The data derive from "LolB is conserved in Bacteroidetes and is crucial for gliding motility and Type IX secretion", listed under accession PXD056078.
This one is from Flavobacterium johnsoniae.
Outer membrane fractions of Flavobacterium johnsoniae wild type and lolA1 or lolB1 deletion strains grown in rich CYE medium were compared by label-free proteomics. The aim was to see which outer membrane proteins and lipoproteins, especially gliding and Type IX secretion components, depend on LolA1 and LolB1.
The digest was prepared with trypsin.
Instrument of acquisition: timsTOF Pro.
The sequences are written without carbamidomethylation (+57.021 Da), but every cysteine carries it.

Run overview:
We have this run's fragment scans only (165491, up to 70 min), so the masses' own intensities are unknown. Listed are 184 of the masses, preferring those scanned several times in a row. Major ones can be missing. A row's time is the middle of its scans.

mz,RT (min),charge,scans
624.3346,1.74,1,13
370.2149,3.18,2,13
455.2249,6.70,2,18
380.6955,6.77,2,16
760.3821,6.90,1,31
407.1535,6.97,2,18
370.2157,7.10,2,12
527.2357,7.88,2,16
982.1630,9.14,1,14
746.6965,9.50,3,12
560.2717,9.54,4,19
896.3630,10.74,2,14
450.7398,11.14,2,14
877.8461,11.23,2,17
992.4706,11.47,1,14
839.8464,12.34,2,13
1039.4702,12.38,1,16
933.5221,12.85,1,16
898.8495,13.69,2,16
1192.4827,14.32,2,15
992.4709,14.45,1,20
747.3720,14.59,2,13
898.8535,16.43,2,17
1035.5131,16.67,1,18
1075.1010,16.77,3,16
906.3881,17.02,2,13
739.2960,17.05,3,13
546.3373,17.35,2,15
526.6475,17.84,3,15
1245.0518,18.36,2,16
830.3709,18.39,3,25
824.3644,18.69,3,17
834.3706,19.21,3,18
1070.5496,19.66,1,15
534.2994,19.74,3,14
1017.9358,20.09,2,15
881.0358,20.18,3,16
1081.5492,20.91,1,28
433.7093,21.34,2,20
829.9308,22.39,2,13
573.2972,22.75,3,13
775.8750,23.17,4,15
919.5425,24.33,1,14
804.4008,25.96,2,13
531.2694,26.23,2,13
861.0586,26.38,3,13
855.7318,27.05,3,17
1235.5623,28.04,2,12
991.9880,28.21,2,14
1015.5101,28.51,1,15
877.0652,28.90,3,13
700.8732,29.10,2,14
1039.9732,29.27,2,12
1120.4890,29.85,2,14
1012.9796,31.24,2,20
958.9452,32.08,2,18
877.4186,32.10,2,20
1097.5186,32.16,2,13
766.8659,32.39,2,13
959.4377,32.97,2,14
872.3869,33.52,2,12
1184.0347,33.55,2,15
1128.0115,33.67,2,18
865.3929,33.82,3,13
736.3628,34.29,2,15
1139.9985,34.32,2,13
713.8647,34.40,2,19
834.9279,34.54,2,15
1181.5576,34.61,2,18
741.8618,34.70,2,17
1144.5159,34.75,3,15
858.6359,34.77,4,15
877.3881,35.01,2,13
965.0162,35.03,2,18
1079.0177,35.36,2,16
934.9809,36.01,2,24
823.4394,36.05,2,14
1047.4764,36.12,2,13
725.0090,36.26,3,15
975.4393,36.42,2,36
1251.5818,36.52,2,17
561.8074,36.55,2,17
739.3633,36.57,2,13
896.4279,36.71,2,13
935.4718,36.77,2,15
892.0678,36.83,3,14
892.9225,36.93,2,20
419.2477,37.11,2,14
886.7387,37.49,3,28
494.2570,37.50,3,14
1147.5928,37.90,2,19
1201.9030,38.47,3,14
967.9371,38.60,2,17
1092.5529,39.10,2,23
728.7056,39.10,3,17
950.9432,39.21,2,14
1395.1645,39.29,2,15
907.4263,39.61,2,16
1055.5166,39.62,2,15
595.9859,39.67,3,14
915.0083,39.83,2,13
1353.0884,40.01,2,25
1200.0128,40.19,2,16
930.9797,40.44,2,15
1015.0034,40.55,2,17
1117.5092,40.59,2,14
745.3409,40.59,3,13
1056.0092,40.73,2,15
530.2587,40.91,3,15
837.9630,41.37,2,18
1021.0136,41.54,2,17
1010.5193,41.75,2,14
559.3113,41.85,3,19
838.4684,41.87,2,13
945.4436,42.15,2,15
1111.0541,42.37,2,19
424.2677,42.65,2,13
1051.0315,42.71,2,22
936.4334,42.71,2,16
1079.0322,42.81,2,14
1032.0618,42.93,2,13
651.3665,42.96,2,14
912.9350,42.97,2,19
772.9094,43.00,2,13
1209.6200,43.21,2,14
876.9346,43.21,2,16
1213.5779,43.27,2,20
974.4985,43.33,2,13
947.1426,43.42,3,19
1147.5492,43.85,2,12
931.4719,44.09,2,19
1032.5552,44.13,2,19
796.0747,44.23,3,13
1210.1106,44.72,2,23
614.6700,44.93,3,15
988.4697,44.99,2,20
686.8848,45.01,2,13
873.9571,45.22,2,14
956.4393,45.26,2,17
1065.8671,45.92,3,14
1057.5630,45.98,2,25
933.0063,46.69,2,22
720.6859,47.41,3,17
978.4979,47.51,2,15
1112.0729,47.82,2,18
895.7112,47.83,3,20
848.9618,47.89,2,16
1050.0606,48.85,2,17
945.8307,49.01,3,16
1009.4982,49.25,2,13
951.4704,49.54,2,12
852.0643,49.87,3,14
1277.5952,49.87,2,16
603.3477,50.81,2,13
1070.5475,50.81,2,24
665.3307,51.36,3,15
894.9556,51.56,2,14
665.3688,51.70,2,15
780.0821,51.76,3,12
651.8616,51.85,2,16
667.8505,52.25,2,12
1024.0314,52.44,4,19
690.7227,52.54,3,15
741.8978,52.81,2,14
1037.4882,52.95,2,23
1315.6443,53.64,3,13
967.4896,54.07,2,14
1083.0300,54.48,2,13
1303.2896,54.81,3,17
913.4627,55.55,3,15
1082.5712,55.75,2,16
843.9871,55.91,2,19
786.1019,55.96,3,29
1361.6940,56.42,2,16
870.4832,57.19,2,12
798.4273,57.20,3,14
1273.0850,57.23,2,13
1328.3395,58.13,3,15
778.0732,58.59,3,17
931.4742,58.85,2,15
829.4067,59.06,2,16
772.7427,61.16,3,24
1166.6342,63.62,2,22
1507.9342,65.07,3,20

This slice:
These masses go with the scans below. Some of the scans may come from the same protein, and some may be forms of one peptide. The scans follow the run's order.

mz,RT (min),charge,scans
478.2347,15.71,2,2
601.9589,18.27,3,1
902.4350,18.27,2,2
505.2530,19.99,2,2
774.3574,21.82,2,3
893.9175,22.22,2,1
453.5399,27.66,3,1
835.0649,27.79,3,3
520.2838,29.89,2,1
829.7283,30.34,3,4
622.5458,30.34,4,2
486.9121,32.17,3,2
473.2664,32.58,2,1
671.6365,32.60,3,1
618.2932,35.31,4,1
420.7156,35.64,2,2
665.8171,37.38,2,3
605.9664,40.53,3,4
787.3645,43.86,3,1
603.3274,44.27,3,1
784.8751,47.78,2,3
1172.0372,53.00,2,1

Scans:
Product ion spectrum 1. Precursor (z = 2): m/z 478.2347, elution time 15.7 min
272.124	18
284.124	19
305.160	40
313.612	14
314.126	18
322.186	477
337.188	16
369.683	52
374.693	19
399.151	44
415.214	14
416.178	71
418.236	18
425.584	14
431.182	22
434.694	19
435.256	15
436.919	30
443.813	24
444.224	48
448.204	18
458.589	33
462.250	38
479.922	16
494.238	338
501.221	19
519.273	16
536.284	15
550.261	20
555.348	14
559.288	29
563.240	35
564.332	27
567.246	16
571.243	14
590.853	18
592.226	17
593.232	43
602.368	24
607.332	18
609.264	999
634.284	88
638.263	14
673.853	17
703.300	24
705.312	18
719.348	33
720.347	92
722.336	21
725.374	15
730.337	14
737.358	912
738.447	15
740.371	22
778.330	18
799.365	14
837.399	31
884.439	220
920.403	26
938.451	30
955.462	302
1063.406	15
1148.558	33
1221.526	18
Best hit: AFKDGDFR [secure, 99%]
Source protein: 3-methyl-2-oxobutanoate dehydrogenase (2-methylpropanoyl-transferring) (SAMN05444388_11422, A0A1M5UK17)
Fragment ions: 305.160 -> y2-NH3; 322.186 -> y2; 416.178 -> internal KDGD; 444.224 -> b4-H2O; 494.238 -> y4; 609.264 -> y5; 634.284 -> b6; 719.348 -> y6-H2O; 737.358 -> y6; 884.439 -> y7; 955.462 -> prec

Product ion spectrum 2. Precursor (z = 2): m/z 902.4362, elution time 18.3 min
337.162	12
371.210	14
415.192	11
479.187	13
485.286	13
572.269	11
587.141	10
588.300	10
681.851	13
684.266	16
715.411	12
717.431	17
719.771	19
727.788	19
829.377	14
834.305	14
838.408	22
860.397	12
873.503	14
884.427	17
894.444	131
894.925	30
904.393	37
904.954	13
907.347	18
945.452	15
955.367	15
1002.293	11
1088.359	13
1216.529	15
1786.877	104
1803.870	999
Best hit: QKNSSSDISPTAGQMPR [probable, 90%]
Source protein: 3-methyl-2-oxobutanoate dehydrogenase (2-methylpropanoyl-transferring) (SAMN05444388_11422, A0A1M5UK17)
Fragment ions: 371.210 -> b3; 588.300 -> y5; 838.408 -> y16++; 860.397 -> b8; 1803.870 -> prec

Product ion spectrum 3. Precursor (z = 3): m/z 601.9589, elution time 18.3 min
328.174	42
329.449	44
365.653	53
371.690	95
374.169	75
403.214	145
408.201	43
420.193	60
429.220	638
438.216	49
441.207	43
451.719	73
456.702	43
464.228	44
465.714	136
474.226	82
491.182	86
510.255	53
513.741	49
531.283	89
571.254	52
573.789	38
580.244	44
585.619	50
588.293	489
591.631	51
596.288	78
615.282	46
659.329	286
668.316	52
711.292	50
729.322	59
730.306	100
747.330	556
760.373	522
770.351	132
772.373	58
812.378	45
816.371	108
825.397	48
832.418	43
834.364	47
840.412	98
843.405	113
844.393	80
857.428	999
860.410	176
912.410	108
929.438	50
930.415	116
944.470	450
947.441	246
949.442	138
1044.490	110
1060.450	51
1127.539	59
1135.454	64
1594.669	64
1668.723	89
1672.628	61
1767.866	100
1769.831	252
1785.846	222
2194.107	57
Best hit: QKNSSSDISPTAGQMPR [probable, 90%]
Source protein: 3-methyl-2-oxobutanoate dehydrogenase (2-methylpropanoyl-transferring) (SAMN05444388_11422, A0A1M5UK17)
Fragment ions: 365.653 -> b7-NH3++; 371.690 -> y7-H2O++; 374.169 -> b7++; 403.214 -> y3; 429.220 -> y8++; 441.207 -> b4-NH3; 464.228 -> y9-NH3++; 465.714 -> b9-NH3++; 474.226 -> b9++; 513.741 -> b10-H2O++; 588.293 -> y5; 596.288 -> prec-NH3+++; 615.282 -> b6-NH3; 659.329 -> y6; 729.322 -> b7-H2O; 730.306 -> b7-NH3; 747.330 -> b7; 760.373 -> y7; 832.418 -> a8; 840.412 -> y8-NH3; 857.428 -> y8; 860.410 -> b8; 929.438 -> b9-H2O; 930.415 -> b9-NH3; 944.470 -> y9; 947.441 -> b9; 1044.490 -> b10; 1127.539 -> b11-H2O

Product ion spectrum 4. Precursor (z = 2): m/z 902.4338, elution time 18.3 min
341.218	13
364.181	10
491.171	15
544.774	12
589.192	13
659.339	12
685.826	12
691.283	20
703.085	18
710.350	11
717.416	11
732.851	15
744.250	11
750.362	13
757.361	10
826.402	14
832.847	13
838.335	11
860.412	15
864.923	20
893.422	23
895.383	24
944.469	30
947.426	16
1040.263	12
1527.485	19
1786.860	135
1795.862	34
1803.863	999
Same neutral mass as scan 3, at another charge and at about the same time. Recurring here: scan 3's b8, b9, y6 and y9.
Best hit: QKNSSSDISPTAGQMPR [uncertain, 60%]
Source protein: 3-methyl-2-oxobutanoate dehydrogenase (2-methylpropanoyl-transferring) (SAMN05444388_11422, A0A1M5UK17), if the peptide is right
Fragment ions: 659.339 -> y6; 860.412 -> b8; 893.422 -> prec-H2O++; 944.469 -> y9; 947.426 -> b9; 1803.863 -> prec

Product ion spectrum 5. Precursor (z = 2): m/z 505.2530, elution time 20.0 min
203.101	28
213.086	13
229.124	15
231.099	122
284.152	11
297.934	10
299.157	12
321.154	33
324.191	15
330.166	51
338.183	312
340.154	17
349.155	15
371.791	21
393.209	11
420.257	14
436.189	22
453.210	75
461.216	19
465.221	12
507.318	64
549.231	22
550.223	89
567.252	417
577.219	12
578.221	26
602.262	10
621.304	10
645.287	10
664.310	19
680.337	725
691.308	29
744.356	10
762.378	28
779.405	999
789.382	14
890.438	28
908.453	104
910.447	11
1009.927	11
Best hit: TEVLNDYR [secure, 99%]
Source protein: 3-methyl-2-oxobutanoate dehydrogenase (2-methylpropanoyl-transferring) (SAMN05444388_11422, A0A1M5UK17)
Fragment ions: 203.101 -> a2; 213.086 -> b2-H2O; 231.099 -> b2; 321.154 -> y2-NH3; 330.166 -> b3; 338.183 -> y2; 453.210 -> y3; 550.223 -> y4-NH3; 567.252 -> y4; 680.337 -> y5; 762.378 -> y6-NH3; 779.405 -> y6; 890.438 -> y7-H2O; 908.453 -> y7

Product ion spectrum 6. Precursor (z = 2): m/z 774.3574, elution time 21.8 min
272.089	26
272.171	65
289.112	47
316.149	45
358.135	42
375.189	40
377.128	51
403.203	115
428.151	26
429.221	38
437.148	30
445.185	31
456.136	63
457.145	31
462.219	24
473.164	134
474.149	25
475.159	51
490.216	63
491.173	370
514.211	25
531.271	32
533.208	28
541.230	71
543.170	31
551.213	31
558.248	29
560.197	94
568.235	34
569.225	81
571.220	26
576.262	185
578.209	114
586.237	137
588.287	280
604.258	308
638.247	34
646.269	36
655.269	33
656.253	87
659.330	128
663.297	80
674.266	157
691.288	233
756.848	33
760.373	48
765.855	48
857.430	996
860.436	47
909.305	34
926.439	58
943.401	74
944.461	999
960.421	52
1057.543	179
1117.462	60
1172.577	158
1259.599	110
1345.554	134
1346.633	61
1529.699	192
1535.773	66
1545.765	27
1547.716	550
Against scan 3, this peptide measures about 256.15 Da lighter. Shared peaks include scan 3's y5, y6, y7, y8, y8++ and y9. Moved by the same mass: that scan's b7 to 491.173 (b5 here), b8 to 604.258 (b6 here), b9 to 691.288 (b7 here).
Best hit: NSSSDISPTAGQMPR [secure, 99%]
Source protein: 3-methyl-2-oxobutanoate dehydrogenase (2-methylpropanoyl-transferring) (SAMN05444388_11422, A0A1M5UK17)
Fragment ions: 272.089 -> b3-NH3; 272.171 -> y2; 289.112 -> b3; 316.149 -> internal SDI; 358.135 -> b4-H2O; 377.128 -> internal SSSD; 429.221 -> y8++; 473.164 -> b5-H2O; 474.149 -> b5-NH3; 491.173 -> b5; 531.271 -> y4; 576.262 -> a6; 586.237 -> b6-H2O; 588.287 -> y5; 604.258 -> b6; 659.330 -> y6; 663.297 -> a7; 674.266 -> b7-NH3; 691.288 -> b7; 760.373 -> y7; 765.855 -> prec-NH3++; 857.430 -> y8; 926.439 -> y9-H2O; 943.401 -> b10-NH3; 944.461 -> y9; 960.421 -> b10; 1057.543 -> y10; 1172.577 -> y11; 1259.599 -> y12; 1346.633 -> y13; 1547.716 -> prec

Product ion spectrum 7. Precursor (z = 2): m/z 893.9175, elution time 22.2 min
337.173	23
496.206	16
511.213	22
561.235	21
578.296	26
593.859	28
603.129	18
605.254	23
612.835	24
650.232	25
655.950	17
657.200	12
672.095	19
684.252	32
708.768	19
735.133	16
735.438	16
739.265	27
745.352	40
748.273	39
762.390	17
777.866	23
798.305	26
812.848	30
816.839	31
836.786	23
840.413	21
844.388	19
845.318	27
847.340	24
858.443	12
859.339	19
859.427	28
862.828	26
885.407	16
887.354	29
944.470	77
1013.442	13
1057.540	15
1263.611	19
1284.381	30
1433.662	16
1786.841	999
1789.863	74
Best hit: [Gln->pyro-Glu]-QKNSSSDISPTAGQMPR [uncertain, 60%]
Source protein: 3-methyl-2-oxobutanoate dehydrogenase (2-methylpropanoyl-transferring) (SAMN05444388_11422, A0A1M5UK17), if the peptide is right
Fragment ions: 511.213 -> b5-NH3; 840.413 -> y8-NH3; 885.407 -> prec-NH3++; 944.470 -> y9; 1057.540 -> y10; 1433.662 -> y14; 1786.841 -> prec

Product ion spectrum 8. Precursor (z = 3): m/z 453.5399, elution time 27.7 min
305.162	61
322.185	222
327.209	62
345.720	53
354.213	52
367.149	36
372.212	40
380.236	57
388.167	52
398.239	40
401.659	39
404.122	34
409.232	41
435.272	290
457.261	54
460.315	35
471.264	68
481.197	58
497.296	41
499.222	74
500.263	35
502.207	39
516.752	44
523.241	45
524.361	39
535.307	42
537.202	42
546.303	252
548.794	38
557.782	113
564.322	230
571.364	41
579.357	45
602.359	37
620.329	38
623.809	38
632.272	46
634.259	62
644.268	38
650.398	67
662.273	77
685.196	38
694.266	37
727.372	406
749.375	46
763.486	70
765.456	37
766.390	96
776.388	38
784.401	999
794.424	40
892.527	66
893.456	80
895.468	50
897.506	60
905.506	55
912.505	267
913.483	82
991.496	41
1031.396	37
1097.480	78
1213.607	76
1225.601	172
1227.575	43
Best hit: DEDSKGYEIFR [probable, 90%]
Source protein: 3-methyl-2-oxobutanoate dehydrogenase (2-methylpropanoyl-transferring) (SAMN05444388_11422, A0A1M5UK17)
Fragment ions: 305.162 -> y2-NH3; 322.185 -> y2; 435.272 -> y3; 500.263 -> y8++; 546.303 -> y4-H2O; 557.782 -> y9++; 564.322 -> y4; 727.372 -> y5; 766.390 -> y6-H2O; 784.401 -> y6; 895.468 -> y7-NH3; 912.505 -> y7; 1225.601 -> y10-H2O

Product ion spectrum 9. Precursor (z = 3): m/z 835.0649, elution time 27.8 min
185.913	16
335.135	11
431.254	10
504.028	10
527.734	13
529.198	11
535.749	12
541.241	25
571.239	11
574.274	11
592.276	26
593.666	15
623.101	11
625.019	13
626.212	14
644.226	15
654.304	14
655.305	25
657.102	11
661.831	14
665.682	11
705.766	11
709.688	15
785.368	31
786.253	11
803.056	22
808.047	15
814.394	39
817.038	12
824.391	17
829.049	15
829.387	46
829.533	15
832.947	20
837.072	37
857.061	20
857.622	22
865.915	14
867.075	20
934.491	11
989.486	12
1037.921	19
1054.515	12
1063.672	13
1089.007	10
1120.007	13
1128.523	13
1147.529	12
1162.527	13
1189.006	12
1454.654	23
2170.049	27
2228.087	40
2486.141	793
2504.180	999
Best hit: QM[Oxidation]GGHFVTHSLNEDGSWKDLTK [uncertain, 60%]
Source protein: 3-methyl-2-oxobutanoate dehydrogenase (2-methylpropanoyl-transferring) (SAMN05444388_11422, A0A1M5UK17), if the peptide is right
Fragment ions: 654.304 -> b12-H2O++; 829.049 -> prec-H2O+++; 829.387 -> prec-NH3+++; 865.915 -> y15++; 934.491 -> y8; 1120.007 -> b20-NH3++; 1128.523 -> b20++; 1454.654 -> b13; 2228.087 -> y20

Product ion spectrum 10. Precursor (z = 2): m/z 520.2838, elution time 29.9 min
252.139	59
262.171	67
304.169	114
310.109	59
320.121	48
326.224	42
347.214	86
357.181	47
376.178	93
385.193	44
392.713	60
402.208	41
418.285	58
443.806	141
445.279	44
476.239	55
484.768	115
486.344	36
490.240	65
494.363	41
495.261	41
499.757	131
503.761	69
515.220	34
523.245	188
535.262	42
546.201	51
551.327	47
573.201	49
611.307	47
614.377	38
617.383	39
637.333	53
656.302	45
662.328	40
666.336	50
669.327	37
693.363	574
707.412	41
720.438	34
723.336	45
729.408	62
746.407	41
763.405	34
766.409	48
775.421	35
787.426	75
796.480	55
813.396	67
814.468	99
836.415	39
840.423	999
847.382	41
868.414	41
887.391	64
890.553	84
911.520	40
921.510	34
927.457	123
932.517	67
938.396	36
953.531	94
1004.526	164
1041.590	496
Best hit: AKFGIFGDGK [secure, 99%]
Source protein: 3-methyl-2-oxobutanoate dehydrogenase (2-methylpropanoyl-transferring) (SAMN05444388_11422, A0A1M5UK17)
Fragment ions: 320.121 -> internal FGD; 347.214 -> b3; 376.178 -> y4; 484.768 -> y9++; 523.245 -> y5; 693.363 -> y7; 836.415 -> b8; 840.423 -> y8

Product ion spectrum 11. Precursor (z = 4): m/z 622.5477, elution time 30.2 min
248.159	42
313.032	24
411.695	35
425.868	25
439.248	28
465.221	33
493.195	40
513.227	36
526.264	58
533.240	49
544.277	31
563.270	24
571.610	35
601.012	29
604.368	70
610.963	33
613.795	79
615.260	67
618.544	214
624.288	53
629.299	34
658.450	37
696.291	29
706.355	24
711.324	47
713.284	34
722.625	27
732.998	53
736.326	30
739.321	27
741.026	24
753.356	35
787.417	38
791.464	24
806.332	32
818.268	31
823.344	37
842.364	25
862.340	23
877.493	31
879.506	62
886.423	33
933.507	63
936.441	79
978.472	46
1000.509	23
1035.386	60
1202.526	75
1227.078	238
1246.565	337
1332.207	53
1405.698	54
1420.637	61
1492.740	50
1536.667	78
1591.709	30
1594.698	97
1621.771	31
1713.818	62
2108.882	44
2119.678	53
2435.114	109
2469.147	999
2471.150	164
Best hit: QMGGHFVTHSLNEDGSWKDLTK [uncertain, 60%]
Source protein: 3-methyl-2-oxobutanoate dehydrogenase (2-methylpropanoyl-transferring) (SAMN05444388_11422, A0A1M5UK17), if the peptide is right
Fragment ions: 248.159 -> y2; 439.248 -> y7++; 493.195 -> b5-H2O; 533.240 -> b10-NH3++; 604.368 -> y5; 711.324 -> b13-NH3++; 739.321 -> b7-H2O; 877.493 -> y7; 1405.698 -> y12; 1420.637 -> b13-H2O; 1492.740 -> y13; 1536.667 -> b14-NH3; 1713.818 -> y15-NH3

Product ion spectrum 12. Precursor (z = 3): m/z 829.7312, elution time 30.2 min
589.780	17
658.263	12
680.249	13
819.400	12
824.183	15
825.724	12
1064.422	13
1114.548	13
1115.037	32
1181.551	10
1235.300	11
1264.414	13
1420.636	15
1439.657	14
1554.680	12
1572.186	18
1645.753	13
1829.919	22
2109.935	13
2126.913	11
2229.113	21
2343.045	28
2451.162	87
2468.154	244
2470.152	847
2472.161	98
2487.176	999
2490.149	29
Best hit: QMGGHFVTHSLNEDGSWKDLTK [uncertain, 60%]
Source protein: 3-methyl-2-oxobutanoate dehydrogenase (2-methylpropanoyl-transferring) (SAMN05444388_11422, A0A1M5UK17), if the peptide is right
Fragment ions: 589.780 -> y10++; 1114.548 -> y20++; 1420.636 -> b13-H2O; 1829.919 -> y16; 2109.935 -> b19-NH3; 2126.913 -> b19; 2487.176 -> prec

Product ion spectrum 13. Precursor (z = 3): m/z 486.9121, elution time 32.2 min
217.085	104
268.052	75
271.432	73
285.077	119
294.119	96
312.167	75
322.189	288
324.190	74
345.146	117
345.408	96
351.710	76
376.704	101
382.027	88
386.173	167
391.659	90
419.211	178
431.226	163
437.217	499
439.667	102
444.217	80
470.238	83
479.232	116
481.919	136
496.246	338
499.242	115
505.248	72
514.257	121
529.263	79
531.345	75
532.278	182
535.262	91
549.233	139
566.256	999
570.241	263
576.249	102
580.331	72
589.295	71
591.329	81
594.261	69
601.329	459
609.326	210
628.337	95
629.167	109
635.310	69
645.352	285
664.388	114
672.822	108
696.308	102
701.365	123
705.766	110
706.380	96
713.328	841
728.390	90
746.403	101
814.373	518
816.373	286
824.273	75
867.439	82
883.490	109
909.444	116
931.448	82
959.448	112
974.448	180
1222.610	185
Best hit: KSNTTLTFEDFR [secure, 99%]
Source protein: 3-methyl-2-oxobutanoate dehydrogenase (2-methylpropanoyl-transferring) (SAMN05444388_11422, A0A1M5UK17)
Fragment ions: 312.167 -> b3-H2O; 322.189 -> y2; 419.211 -> y3-H2O; 431.226 -> b4; 437.217 -> y3; 444.217 -> y11+++; 514.257 -> b5-H2O; 532.278 -> b5; 549.233 -> y4-NH3; 566.256 -> y4; 628.337 -> b6-NH3; 645.352 -> b6; 696.308 -> y5-NH3; 713.328 -> y5; 728.390 -> b7-H2O; 746.403 -> b7; 814.373 -> y6; 909.444 -> y7-H2O

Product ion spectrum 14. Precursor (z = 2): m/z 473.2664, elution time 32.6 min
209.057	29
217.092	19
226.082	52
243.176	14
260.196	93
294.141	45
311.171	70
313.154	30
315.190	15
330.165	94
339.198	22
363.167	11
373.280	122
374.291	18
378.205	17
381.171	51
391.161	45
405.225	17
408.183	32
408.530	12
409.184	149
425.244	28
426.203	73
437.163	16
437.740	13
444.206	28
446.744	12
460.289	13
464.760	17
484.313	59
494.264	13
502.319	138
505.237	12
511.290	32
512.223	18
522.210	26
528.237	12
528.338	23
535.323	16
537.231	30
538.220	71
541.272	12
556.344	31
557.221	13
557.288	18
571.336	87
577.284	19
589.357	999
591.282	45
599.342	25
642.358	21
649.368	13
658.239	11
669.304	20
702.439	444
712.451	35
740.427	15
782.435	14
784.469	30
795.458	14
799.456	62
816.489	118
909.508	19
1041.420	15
Best hit: ENISEILK [secure, 99%]
Source protein: 3-methyl-2-oxobutanoate dehydrogenase (2-methylpropanoyl-transferring) (SAMN05444388_11422, A0A1M5UK17)
Fragment ions: 226.082 -> b2-H2O; 260.196 -> y2; 330.165 -> internal ISE; 373.280 -> y3; 426.203 -> b4-H2O; 444.206 -> b4; 464.760 -> prec-NH3++; 484.313 -> y4-H2O; 502.319 -> y4; 571.336 -> y5-H2O; 589.357 -> y5; 669.304 -> b6-NH3; 702.439 -> y6; 799.456 -> y7-NH3; 816.489 -> y7

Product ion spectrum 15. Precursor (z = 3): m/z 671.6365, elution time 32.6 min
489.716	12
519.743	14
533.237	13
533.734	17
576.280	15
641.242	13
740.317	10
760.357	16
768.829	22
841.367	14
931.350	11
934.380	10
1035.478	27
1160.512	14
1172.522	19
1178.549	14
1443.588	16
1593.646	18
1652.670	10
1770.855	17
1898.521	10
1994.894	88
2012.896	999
Best hit: [Gln->pyro-Glu]-QMGGHFVTHSLNEDGSWK [probable, 90%]
Source protein: 3-methyl-2-oxobutanoate dehydrogenase (2-methylpropanoyl-transferring) (SAMN05444388_11422, A0A1M5UK17)
Fragment ions: 489.716 -> b9++; 533.237 -> b10++; 533.734 -> b10++ isotope; 641.242 -> b6; 740.317 -> b7; 760.357 -> y13++; 768.829 -> b14++; 841.367 -> b8; 1035.478 -> y9; 1160.512 -> b11-H2O; 1172.522 -> y10; 1178.549 -> b11; 1593.646 -> b15; 2012.896 -> prec

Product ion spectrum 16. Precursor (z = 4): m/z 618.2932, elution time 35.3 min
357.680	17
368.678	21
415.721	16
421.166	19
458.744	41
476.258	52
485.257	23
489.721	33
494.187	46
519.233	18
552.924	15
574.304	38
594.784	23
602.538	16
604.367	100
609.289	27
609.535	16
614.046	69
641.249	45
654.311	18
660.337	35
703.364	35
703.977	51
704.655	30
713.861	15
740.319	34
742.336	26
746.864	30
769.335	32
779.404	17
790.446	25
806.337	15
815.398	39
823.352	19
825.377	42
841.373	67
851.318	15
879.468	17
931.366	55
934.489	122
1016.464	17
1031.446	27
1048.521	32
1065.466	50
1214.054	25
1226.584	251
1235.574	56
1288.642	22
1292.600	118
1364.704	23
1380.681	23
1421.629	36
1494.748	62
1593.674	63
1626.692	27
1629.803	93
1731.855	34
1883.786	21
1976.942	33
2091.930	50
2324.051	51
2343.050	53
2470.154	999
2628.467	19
Relative to scan 15, the neutral mass is about 457.26 Da heavier. The peaks in common include scan 15's b6, b7, b8, b9++ and b15. Moved by the same mass: scan 15's y10 to 1629.803 (y14 here).
Best hit: [Gln->pyro-Glu]-QMGGHFVTHSLNEDGSWKDLTK [secure, 99%]
Source protein: 3-methyl-2-oxobutanoate dehydrogenase (2-methylpropanoyl-transferring) (SAMN05444388_11422, A0A1M5UK17)
Fragment ions: 458.744 -> y8-H2O++; 489.721 -> b9++; 494.187 -> b5; 604.367 -> y5; 614.046 -> prec-NH3++++; 641.249 -> b6; 703.364 -> y12++; 703.977 -> b19+++; 740.319 -> b7; 746.864 -> y13++; 790.446 -> y6; 815.398 -> y14++; 823.352 -> b8-H2O; 841.373 -> b8; 934.489 -> y8; 1048.521 -> y18-H2O++; 1065.466 -> b10; 1235.574 -> prec++; 1292.600 -> b12; 1421.629 -> b13; 1593.674 -> b15; 1629.803 -> y14; 1976.942 -> y17; 2091.930 -> b19-H2O; 2324.051 -> b21; 2470.154 -> prec

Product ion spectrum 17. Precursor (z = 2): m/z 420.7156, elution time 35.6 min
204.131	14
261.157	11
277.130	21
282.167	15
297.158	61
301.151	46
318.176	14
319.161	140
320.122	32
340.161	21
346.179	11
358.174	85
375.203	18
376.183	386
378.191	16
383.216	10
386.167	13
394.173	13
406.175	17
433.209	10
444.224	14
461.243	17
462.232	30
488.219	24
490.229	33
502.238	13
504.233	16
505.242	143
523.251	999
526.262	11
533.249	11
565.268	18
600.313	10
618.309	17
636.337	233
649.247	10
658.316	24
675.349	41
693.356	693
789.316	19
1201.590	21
Relative to scan 10, the neutral mass is about 199.14 Da lighter. Recurring here: that scan's y4, y5 and y7.
Best hit: FGIFGDGK [secure, 99%]
Source protein: 3-methyl-2-oxobutanoate dehydrogenase (2-methylpropanoyl-transferring) (SAMN05444388_11422, A0A1M5UK17)
Fragment ions: 204.131 -> y2; 301.151 -> y3-H2O; 319.161 -> y3; 320.122 -> internal FGD; 358.174 -> y4-H2O; 375.203 -> internal GIFG; 376.183 -> y4; 433.209 -> internal IFGD; 505.242 -> y5-H2O; 523.251 -> y5; 636.337 -> y6; 675.349 -> y7-H2O; 693.356 -> y7

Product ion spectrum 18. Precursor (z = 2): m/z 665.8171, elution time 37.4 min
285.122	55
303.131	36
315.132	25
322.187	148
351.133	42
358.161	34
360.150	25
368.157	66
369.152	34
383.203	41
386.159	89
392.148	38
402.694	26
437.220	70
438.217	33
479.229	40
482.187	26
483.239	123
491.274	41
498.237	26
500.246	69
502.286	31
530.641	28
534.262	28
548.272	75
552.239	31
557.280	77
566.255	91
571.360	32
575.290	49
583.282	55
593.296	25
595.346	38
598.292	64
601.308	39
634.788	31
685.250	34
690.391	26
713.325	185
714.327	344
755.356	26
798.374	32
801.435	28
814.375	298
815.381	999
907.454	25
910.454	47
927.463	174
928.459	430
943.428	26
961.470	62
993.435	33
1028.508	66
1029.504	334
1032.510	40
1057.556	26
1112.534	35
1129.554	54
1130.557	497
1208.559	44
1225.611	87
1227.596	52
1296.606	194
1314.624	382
Relative to scan 13, the neutral mass is about 128.09 Da lighter. The peaks in common include that scan's y2, y3, y4, y5 and y6. Shifted by that mass: scan 13's b4 to 303.131 (b3 here).
Best hit: SNTTLTFEDFR [secure, 99%]
Source protein: 3-methyl-2-oxobutanoate dehydrogenase (2-methylpropanoyl-transferring) (SAMN05444388_11422, A0A1M5UK17)
Fragment ions: 285.122 -> b3-H2O; 303.131 -> b3; 322.187 -> y2; 437.220 -> y3; 566.255 -> y4; 713.325 -> y5; 814.375 -> y6; 927.463 -> y7; 1028.508 -> y8; 1112.534 -> y9-NH3; 1129.554 -> y9

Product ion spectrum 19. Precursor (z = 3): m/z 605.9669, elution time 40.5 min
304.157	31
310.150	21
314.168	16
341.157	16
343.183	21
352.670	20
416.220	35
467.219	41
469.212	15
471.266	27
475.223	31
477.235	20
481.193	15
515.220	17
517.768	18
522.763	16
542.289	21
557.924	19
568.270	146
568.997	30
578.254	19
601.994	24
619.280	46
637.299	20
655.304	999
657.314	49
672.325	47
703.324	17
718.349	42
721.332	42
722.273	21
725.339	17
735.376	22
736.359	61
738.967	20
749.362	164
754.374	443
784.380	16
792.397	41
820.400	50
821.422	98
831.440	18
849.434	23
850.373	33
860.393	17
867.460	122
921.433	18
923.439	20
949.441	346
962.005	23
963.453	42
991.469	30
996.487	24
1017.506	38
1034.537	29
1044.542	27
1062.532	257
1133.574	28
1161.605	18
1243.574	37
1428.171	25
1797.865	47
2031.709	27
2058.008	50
Best hit: VKGWDYAELVSTYER [secure, 99%]
Source protein: 3-methyl-2-oxobutanoate dehydrogenase (2-methylpropanoyl-transferring) (SAMN05444388_11422, A0A1M5UK17)
Fragment ions: 304.157 -> y2; 314.168 -> internal AEL; 467.219 -> y3; 471.266 -> b4; 475.223 -> b8++; 477.235 -> internal YAEL; 481.193 -> internal STYE; 522.763 -> b9-H2O++; 568.270 -> y4; 637.299 -> y5-H2O; 655.304 -> y5; 736.359 -> y6-H2O; 749.362 -> b6; 754.374 -> y6; 820.400 -> b7; 849.434 -> y7-H2O; 867.460 -> y7; 949.441 -> b8; 996.487 -> y8; 1034.537 -> a9; 1062.532 -> b9; 1161.605 -> b10

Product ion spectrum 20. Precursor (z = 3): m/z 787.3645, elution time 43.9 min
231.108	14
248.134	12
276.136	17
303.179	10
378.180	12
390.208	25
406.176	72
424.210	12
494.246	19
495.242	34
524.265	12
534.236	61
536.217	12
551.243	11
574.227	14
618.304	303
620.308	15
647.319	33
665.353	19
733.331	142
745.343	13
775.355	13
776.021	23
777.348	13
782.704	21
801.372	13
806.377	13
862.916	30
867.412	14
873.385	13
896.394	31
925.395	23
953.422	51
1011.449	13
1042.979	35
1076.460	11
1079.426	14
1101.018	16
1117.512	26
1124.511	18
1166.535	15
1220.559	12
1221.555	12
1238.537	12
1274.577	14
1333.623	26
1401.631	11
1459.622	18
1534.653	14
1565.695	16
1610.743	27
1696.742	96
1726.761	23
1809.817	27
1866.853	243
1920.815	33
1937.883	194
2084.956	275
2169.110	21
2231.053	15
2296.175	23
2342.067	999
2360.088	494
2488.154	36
Best hit: QFFAGLYGHTDLNYDPMSAGR [secure, 99%]
Source protein: 3-methyl-2-oxobutanoate dehydrogenase (2-methylpropanoyl-transferring) (SAMN05444388_11422, A0A1M5UK17)
Fragment ions: 276.136 -> b2; 303.179 -> y3; 390.208 -> y4; 406.176 -> b3-NH3; 494.246 -> b4; 534.236 -> b5-NH3; 618.304 -> y6; 647.319 -> b6-NH3; 733.331 -> y7; 867.412 -> b8-NH3; 896.394 -> y8; 1042.979 -> y19++; 1238.537 -> y11; 1333.623 -> b12-NH3; 1459.622 -> y13-NH3; 1610.743 -> b14-NH3; 1696.742 -> y15; 1809.817 -> y16; 1866.853 -> y17; 1937.883 -> y18; 2084.956 -> y19; 2360.088 -> prec

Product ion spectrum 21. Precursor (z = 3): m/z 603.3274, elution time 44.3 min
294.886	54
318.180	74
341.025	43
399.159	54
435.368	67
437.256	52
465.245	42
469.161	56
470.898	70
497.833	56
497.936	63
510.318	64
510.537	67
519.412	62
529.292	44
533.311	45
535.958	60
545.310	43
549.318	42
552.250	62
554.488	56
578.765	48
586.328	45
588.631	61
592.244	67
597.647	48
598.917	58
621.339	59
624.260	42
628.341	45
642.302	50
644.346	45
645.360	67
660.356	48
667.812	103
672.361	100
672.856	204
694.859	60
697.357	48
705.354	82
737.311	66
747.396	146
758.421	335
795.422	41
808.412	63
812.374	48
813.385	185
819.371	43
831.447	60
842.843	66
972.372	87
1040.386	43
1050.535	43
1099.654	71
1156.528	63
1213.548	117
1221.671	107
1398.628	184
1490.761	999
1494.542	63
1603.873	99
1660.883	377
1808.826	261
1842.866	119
Best hit: FGIFGDGKEVPQLAMAK [probable, 90%]
Source protein: 3-methyl-2-oxobutanoate dehydrogenase (2-methylpropanoyl-transferring) (SAMN05444388_11422, A0A1M5UK17)
Fragment ions: 318.180 -> b3; 437.256 -> a4; 465.245 -> b4; 533.311 -> y5; 586.328 -> y11++; 597.647 -> prec-NH3+++; 644.346 -> y6-NH3; 672.361 -> y13++; 694.859 -> b13++; 758.421 -> y7; 1050.535 -> b10; 1490.761 -> y14; 1603.873 -> y15; 1660.883 -> y16

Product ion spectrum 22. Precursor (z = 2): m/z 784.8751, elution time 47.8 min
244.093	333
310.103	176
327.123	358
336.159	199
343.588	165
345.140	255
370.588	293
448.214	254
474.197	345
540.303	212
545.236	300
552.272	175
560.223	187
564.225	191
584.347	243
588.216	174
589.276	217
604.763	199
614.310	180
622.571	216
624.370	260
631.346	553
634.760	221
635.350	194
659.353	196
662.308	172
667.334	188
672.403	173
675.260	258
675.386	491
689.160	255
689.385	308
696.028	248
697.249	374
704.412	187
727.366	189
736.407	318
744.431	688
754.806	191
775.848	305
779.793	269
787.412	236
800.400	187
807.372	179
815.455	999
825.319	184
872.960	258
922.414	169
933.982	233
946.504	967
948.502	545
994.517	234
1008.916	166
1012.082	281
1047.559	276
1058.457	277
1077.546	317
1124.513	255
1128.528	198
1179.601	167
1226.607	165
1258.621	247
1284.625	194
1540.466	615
Best hit: DQTFMMAIGELNAK [secure, 99%]
Source protein: 3-methyl-2-oxobutanoate dehydrogenase (2-methylpropanoyl-transferring) (SAMN05444388_11422, A0A1M5UK17)
Fragment ions: 244.093 -> b2; 345.140 -> b3; 474.197 -> b4-H2O; 614.310 -> y6-NH3; 631.346 -> y6; 727.366 -> y13++; 744.431 -> y7; 815.455 -> y8; 825.319 -> b7; 946.504 -> y9; 1077.546 -> y10

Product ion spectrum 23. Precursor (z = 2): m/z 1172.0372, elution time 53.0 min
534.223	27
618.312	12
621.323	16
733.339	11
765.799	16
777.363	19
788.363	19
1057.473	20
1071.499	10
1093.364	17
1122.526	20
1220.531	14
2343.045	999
Best hit: [Gln->pyro-Glu]-QFFAGLYGHTDLNYDPMSAGR [uncertain, 60%]
Source protein: 3-methyl-2-oxobutanoate dehydrogenase (2-methylpropanoyl-transferring) (SAMN05444388_11422, A0A1M5UK17), if the peptide is right
Fragment ions: 618.312 -> y6; 733.339 -> y7; 1220.531 -> b11; 2343.045 -> prec

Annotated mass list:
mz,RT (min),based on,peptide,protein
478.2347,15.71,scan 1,AFKDGDFR,3-methyl-2-oxobutanoate dehydrogenase (2-methylpropanoyl-transferring) (A0A1M5UK17)
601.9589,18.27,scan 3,QKNSSSDISPTAGQMPR,3-methyl-2-oxobutanoate dehydrogenase (2-methylpropanoyl-transferring) (A0A1M5UK17)
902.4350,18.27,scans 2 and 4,QKNSSSDISPTAGQMPR,3-methyl-2-oxobutanoate dehydrogenase (2-methylpropanoyl-transferring) (A0A1M5UK17)
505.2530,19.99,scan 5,TEVLNDYR,3-methyl-2-oxobutanoate dehydrogenase (2-methylpropanoyl-transferring) (A0A1M5UK17)
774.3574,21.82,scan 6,NSSSDISPTAGQMPR,3-methyl-2-oxobutanoate dehydrogenase (2-methylpropanoyl-transferring) (A0A1M5UK17)
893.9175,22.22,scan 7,[Gln->pyro-Glu]-QKNSSSDISPTAGQMPR (uncertain),"3-methyl-2-oxobutanoate dehydrogenase (2-methylpropanoyl-transferring) (A0A1M5UK17), if the peptide is right"
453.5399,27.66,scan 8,DEDSKGYEIFR,3-methyl-2-oxobutanoate dehydrogenase (2-methylpropanoyl-transferring) (A0A1M5UK17)
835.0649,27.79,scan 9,QM[Oxidation]GGHFVTHSLNEDGSWKDLTK (uncertain),"3-methyl-2-oxobutanoate dehydrogenase (2-methylpropanoyl-transferring) (A0A1M5UK17), if the peptide is right"
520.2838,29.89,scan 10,AKFGIFGDGK,3-methyl-2-oxobutanoate dehydrogenase (2-methylpropanoyl-transferring) (A0A1M5UK17)
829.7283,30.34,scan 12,QMGGHFVTHSLNEDGSWKDLTK (uncertain),"3-methyl-2-oxobutanoate dehydrogenase (2-methylpropanoyl-transferring) (A0A1M5UK17), if the peptide is right"
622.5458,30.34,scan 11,QMGGHFVTHSLNEDGSWKDLTK (uncertain),"3-methyl-2-oxobutanoate dehydrogenase (2-methylpropanoyl-transferring) (A0A1M5UK17), if the peptide is right"
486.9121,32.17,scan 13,KSNTTLTFEDFR,3-methyl-2-oxobutanoate dehydrogenase (2-methylpropanoyl-transferring) (A0A1M5UK17)
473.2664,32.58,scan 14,ENISEILK,3-methyl-2-oxobutanoate dehydrogenase (2-methylpropanoyl-transferring) (A0A1M5UK17)
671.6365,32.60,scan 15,[Gln->pyro-Glu]-QMGGHFVTHSLNEDGSWK,3-methyl-2-oxobutanoate dehydrogenase (2-methylpropanoyl-transferring) (A0A1M5UK17)
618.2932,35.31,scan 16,[Gln->pyro-Glu]-QMGGHFVTHSLNEDGSWKDLTK,3-methyl-2-oxobutanoate dehydrogenase (2-methylpropanoyl-transferring) (A0A1M5UK17)
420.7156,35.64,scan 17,FGIFGDGK,3-methyl-2-oxobutanoate dehydrogenase (2-methylpropanoyl-transferring) (A0A1M5UK17)
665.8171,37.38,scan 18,SNTTLTFEDFR,3-methyl-2-oxobutanoate dehydrogenase (2-methylpropanoyl-transferring) (A0A1M5UK17)
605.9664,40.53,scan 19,VKGWDYAELVSTYER,3-methyl-2-oxobutanoate dehydrogenase (2-methylpropanoyl-transferring) (A0A1M5UK17)
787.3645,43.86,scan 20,QFFAGLYGHTDLNYDPMSAGR,3-methyl-2-oxobutanoate dehydrogenase (2-methylpropanoyl-transferring) (A0A1M5UK17)
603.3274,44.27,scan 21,FGIFGDGKEVPQLAMAK,3-methyl-2-oxobutanoate dehydrogenase (2-methylpropanoyl-transferring) (A0A1M5UK17)
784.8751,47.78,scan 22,DQTFMMAIGELNAK,3-methyl-2-oxobutanoate dehydrogenase (2-methylpropanoyl-transferring) (A0A1M5UK17)
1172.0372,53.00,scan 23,[Gln->pyro-Glu]-QFFAGLYGHTDLNYDPMSAGR (uncertain),"3-methyl-2-oxobutanoate dehydrogenase (2-methylpropanoyl-transferring) (A0A1M5UK17), if the peptide is right"

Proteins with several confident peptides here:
- Scans 1, 2, 3, 5, 6, 8, 10, 13, 14, 15, 16, 17, 18, 19, 20, 21 and 22: 16 peptides of 3-methyl-2-oxobutanoate dehydrogenase (2-methylpropanoyl-transferring) (SAMN05444388_11422, A0A1M5UK17). These scans cover residues 5-24, 45-71, 77-150, 231-238 and 243-268 of its 804 residues. Scans 4, 7, 9, 11, 12 and 23 may belong here too.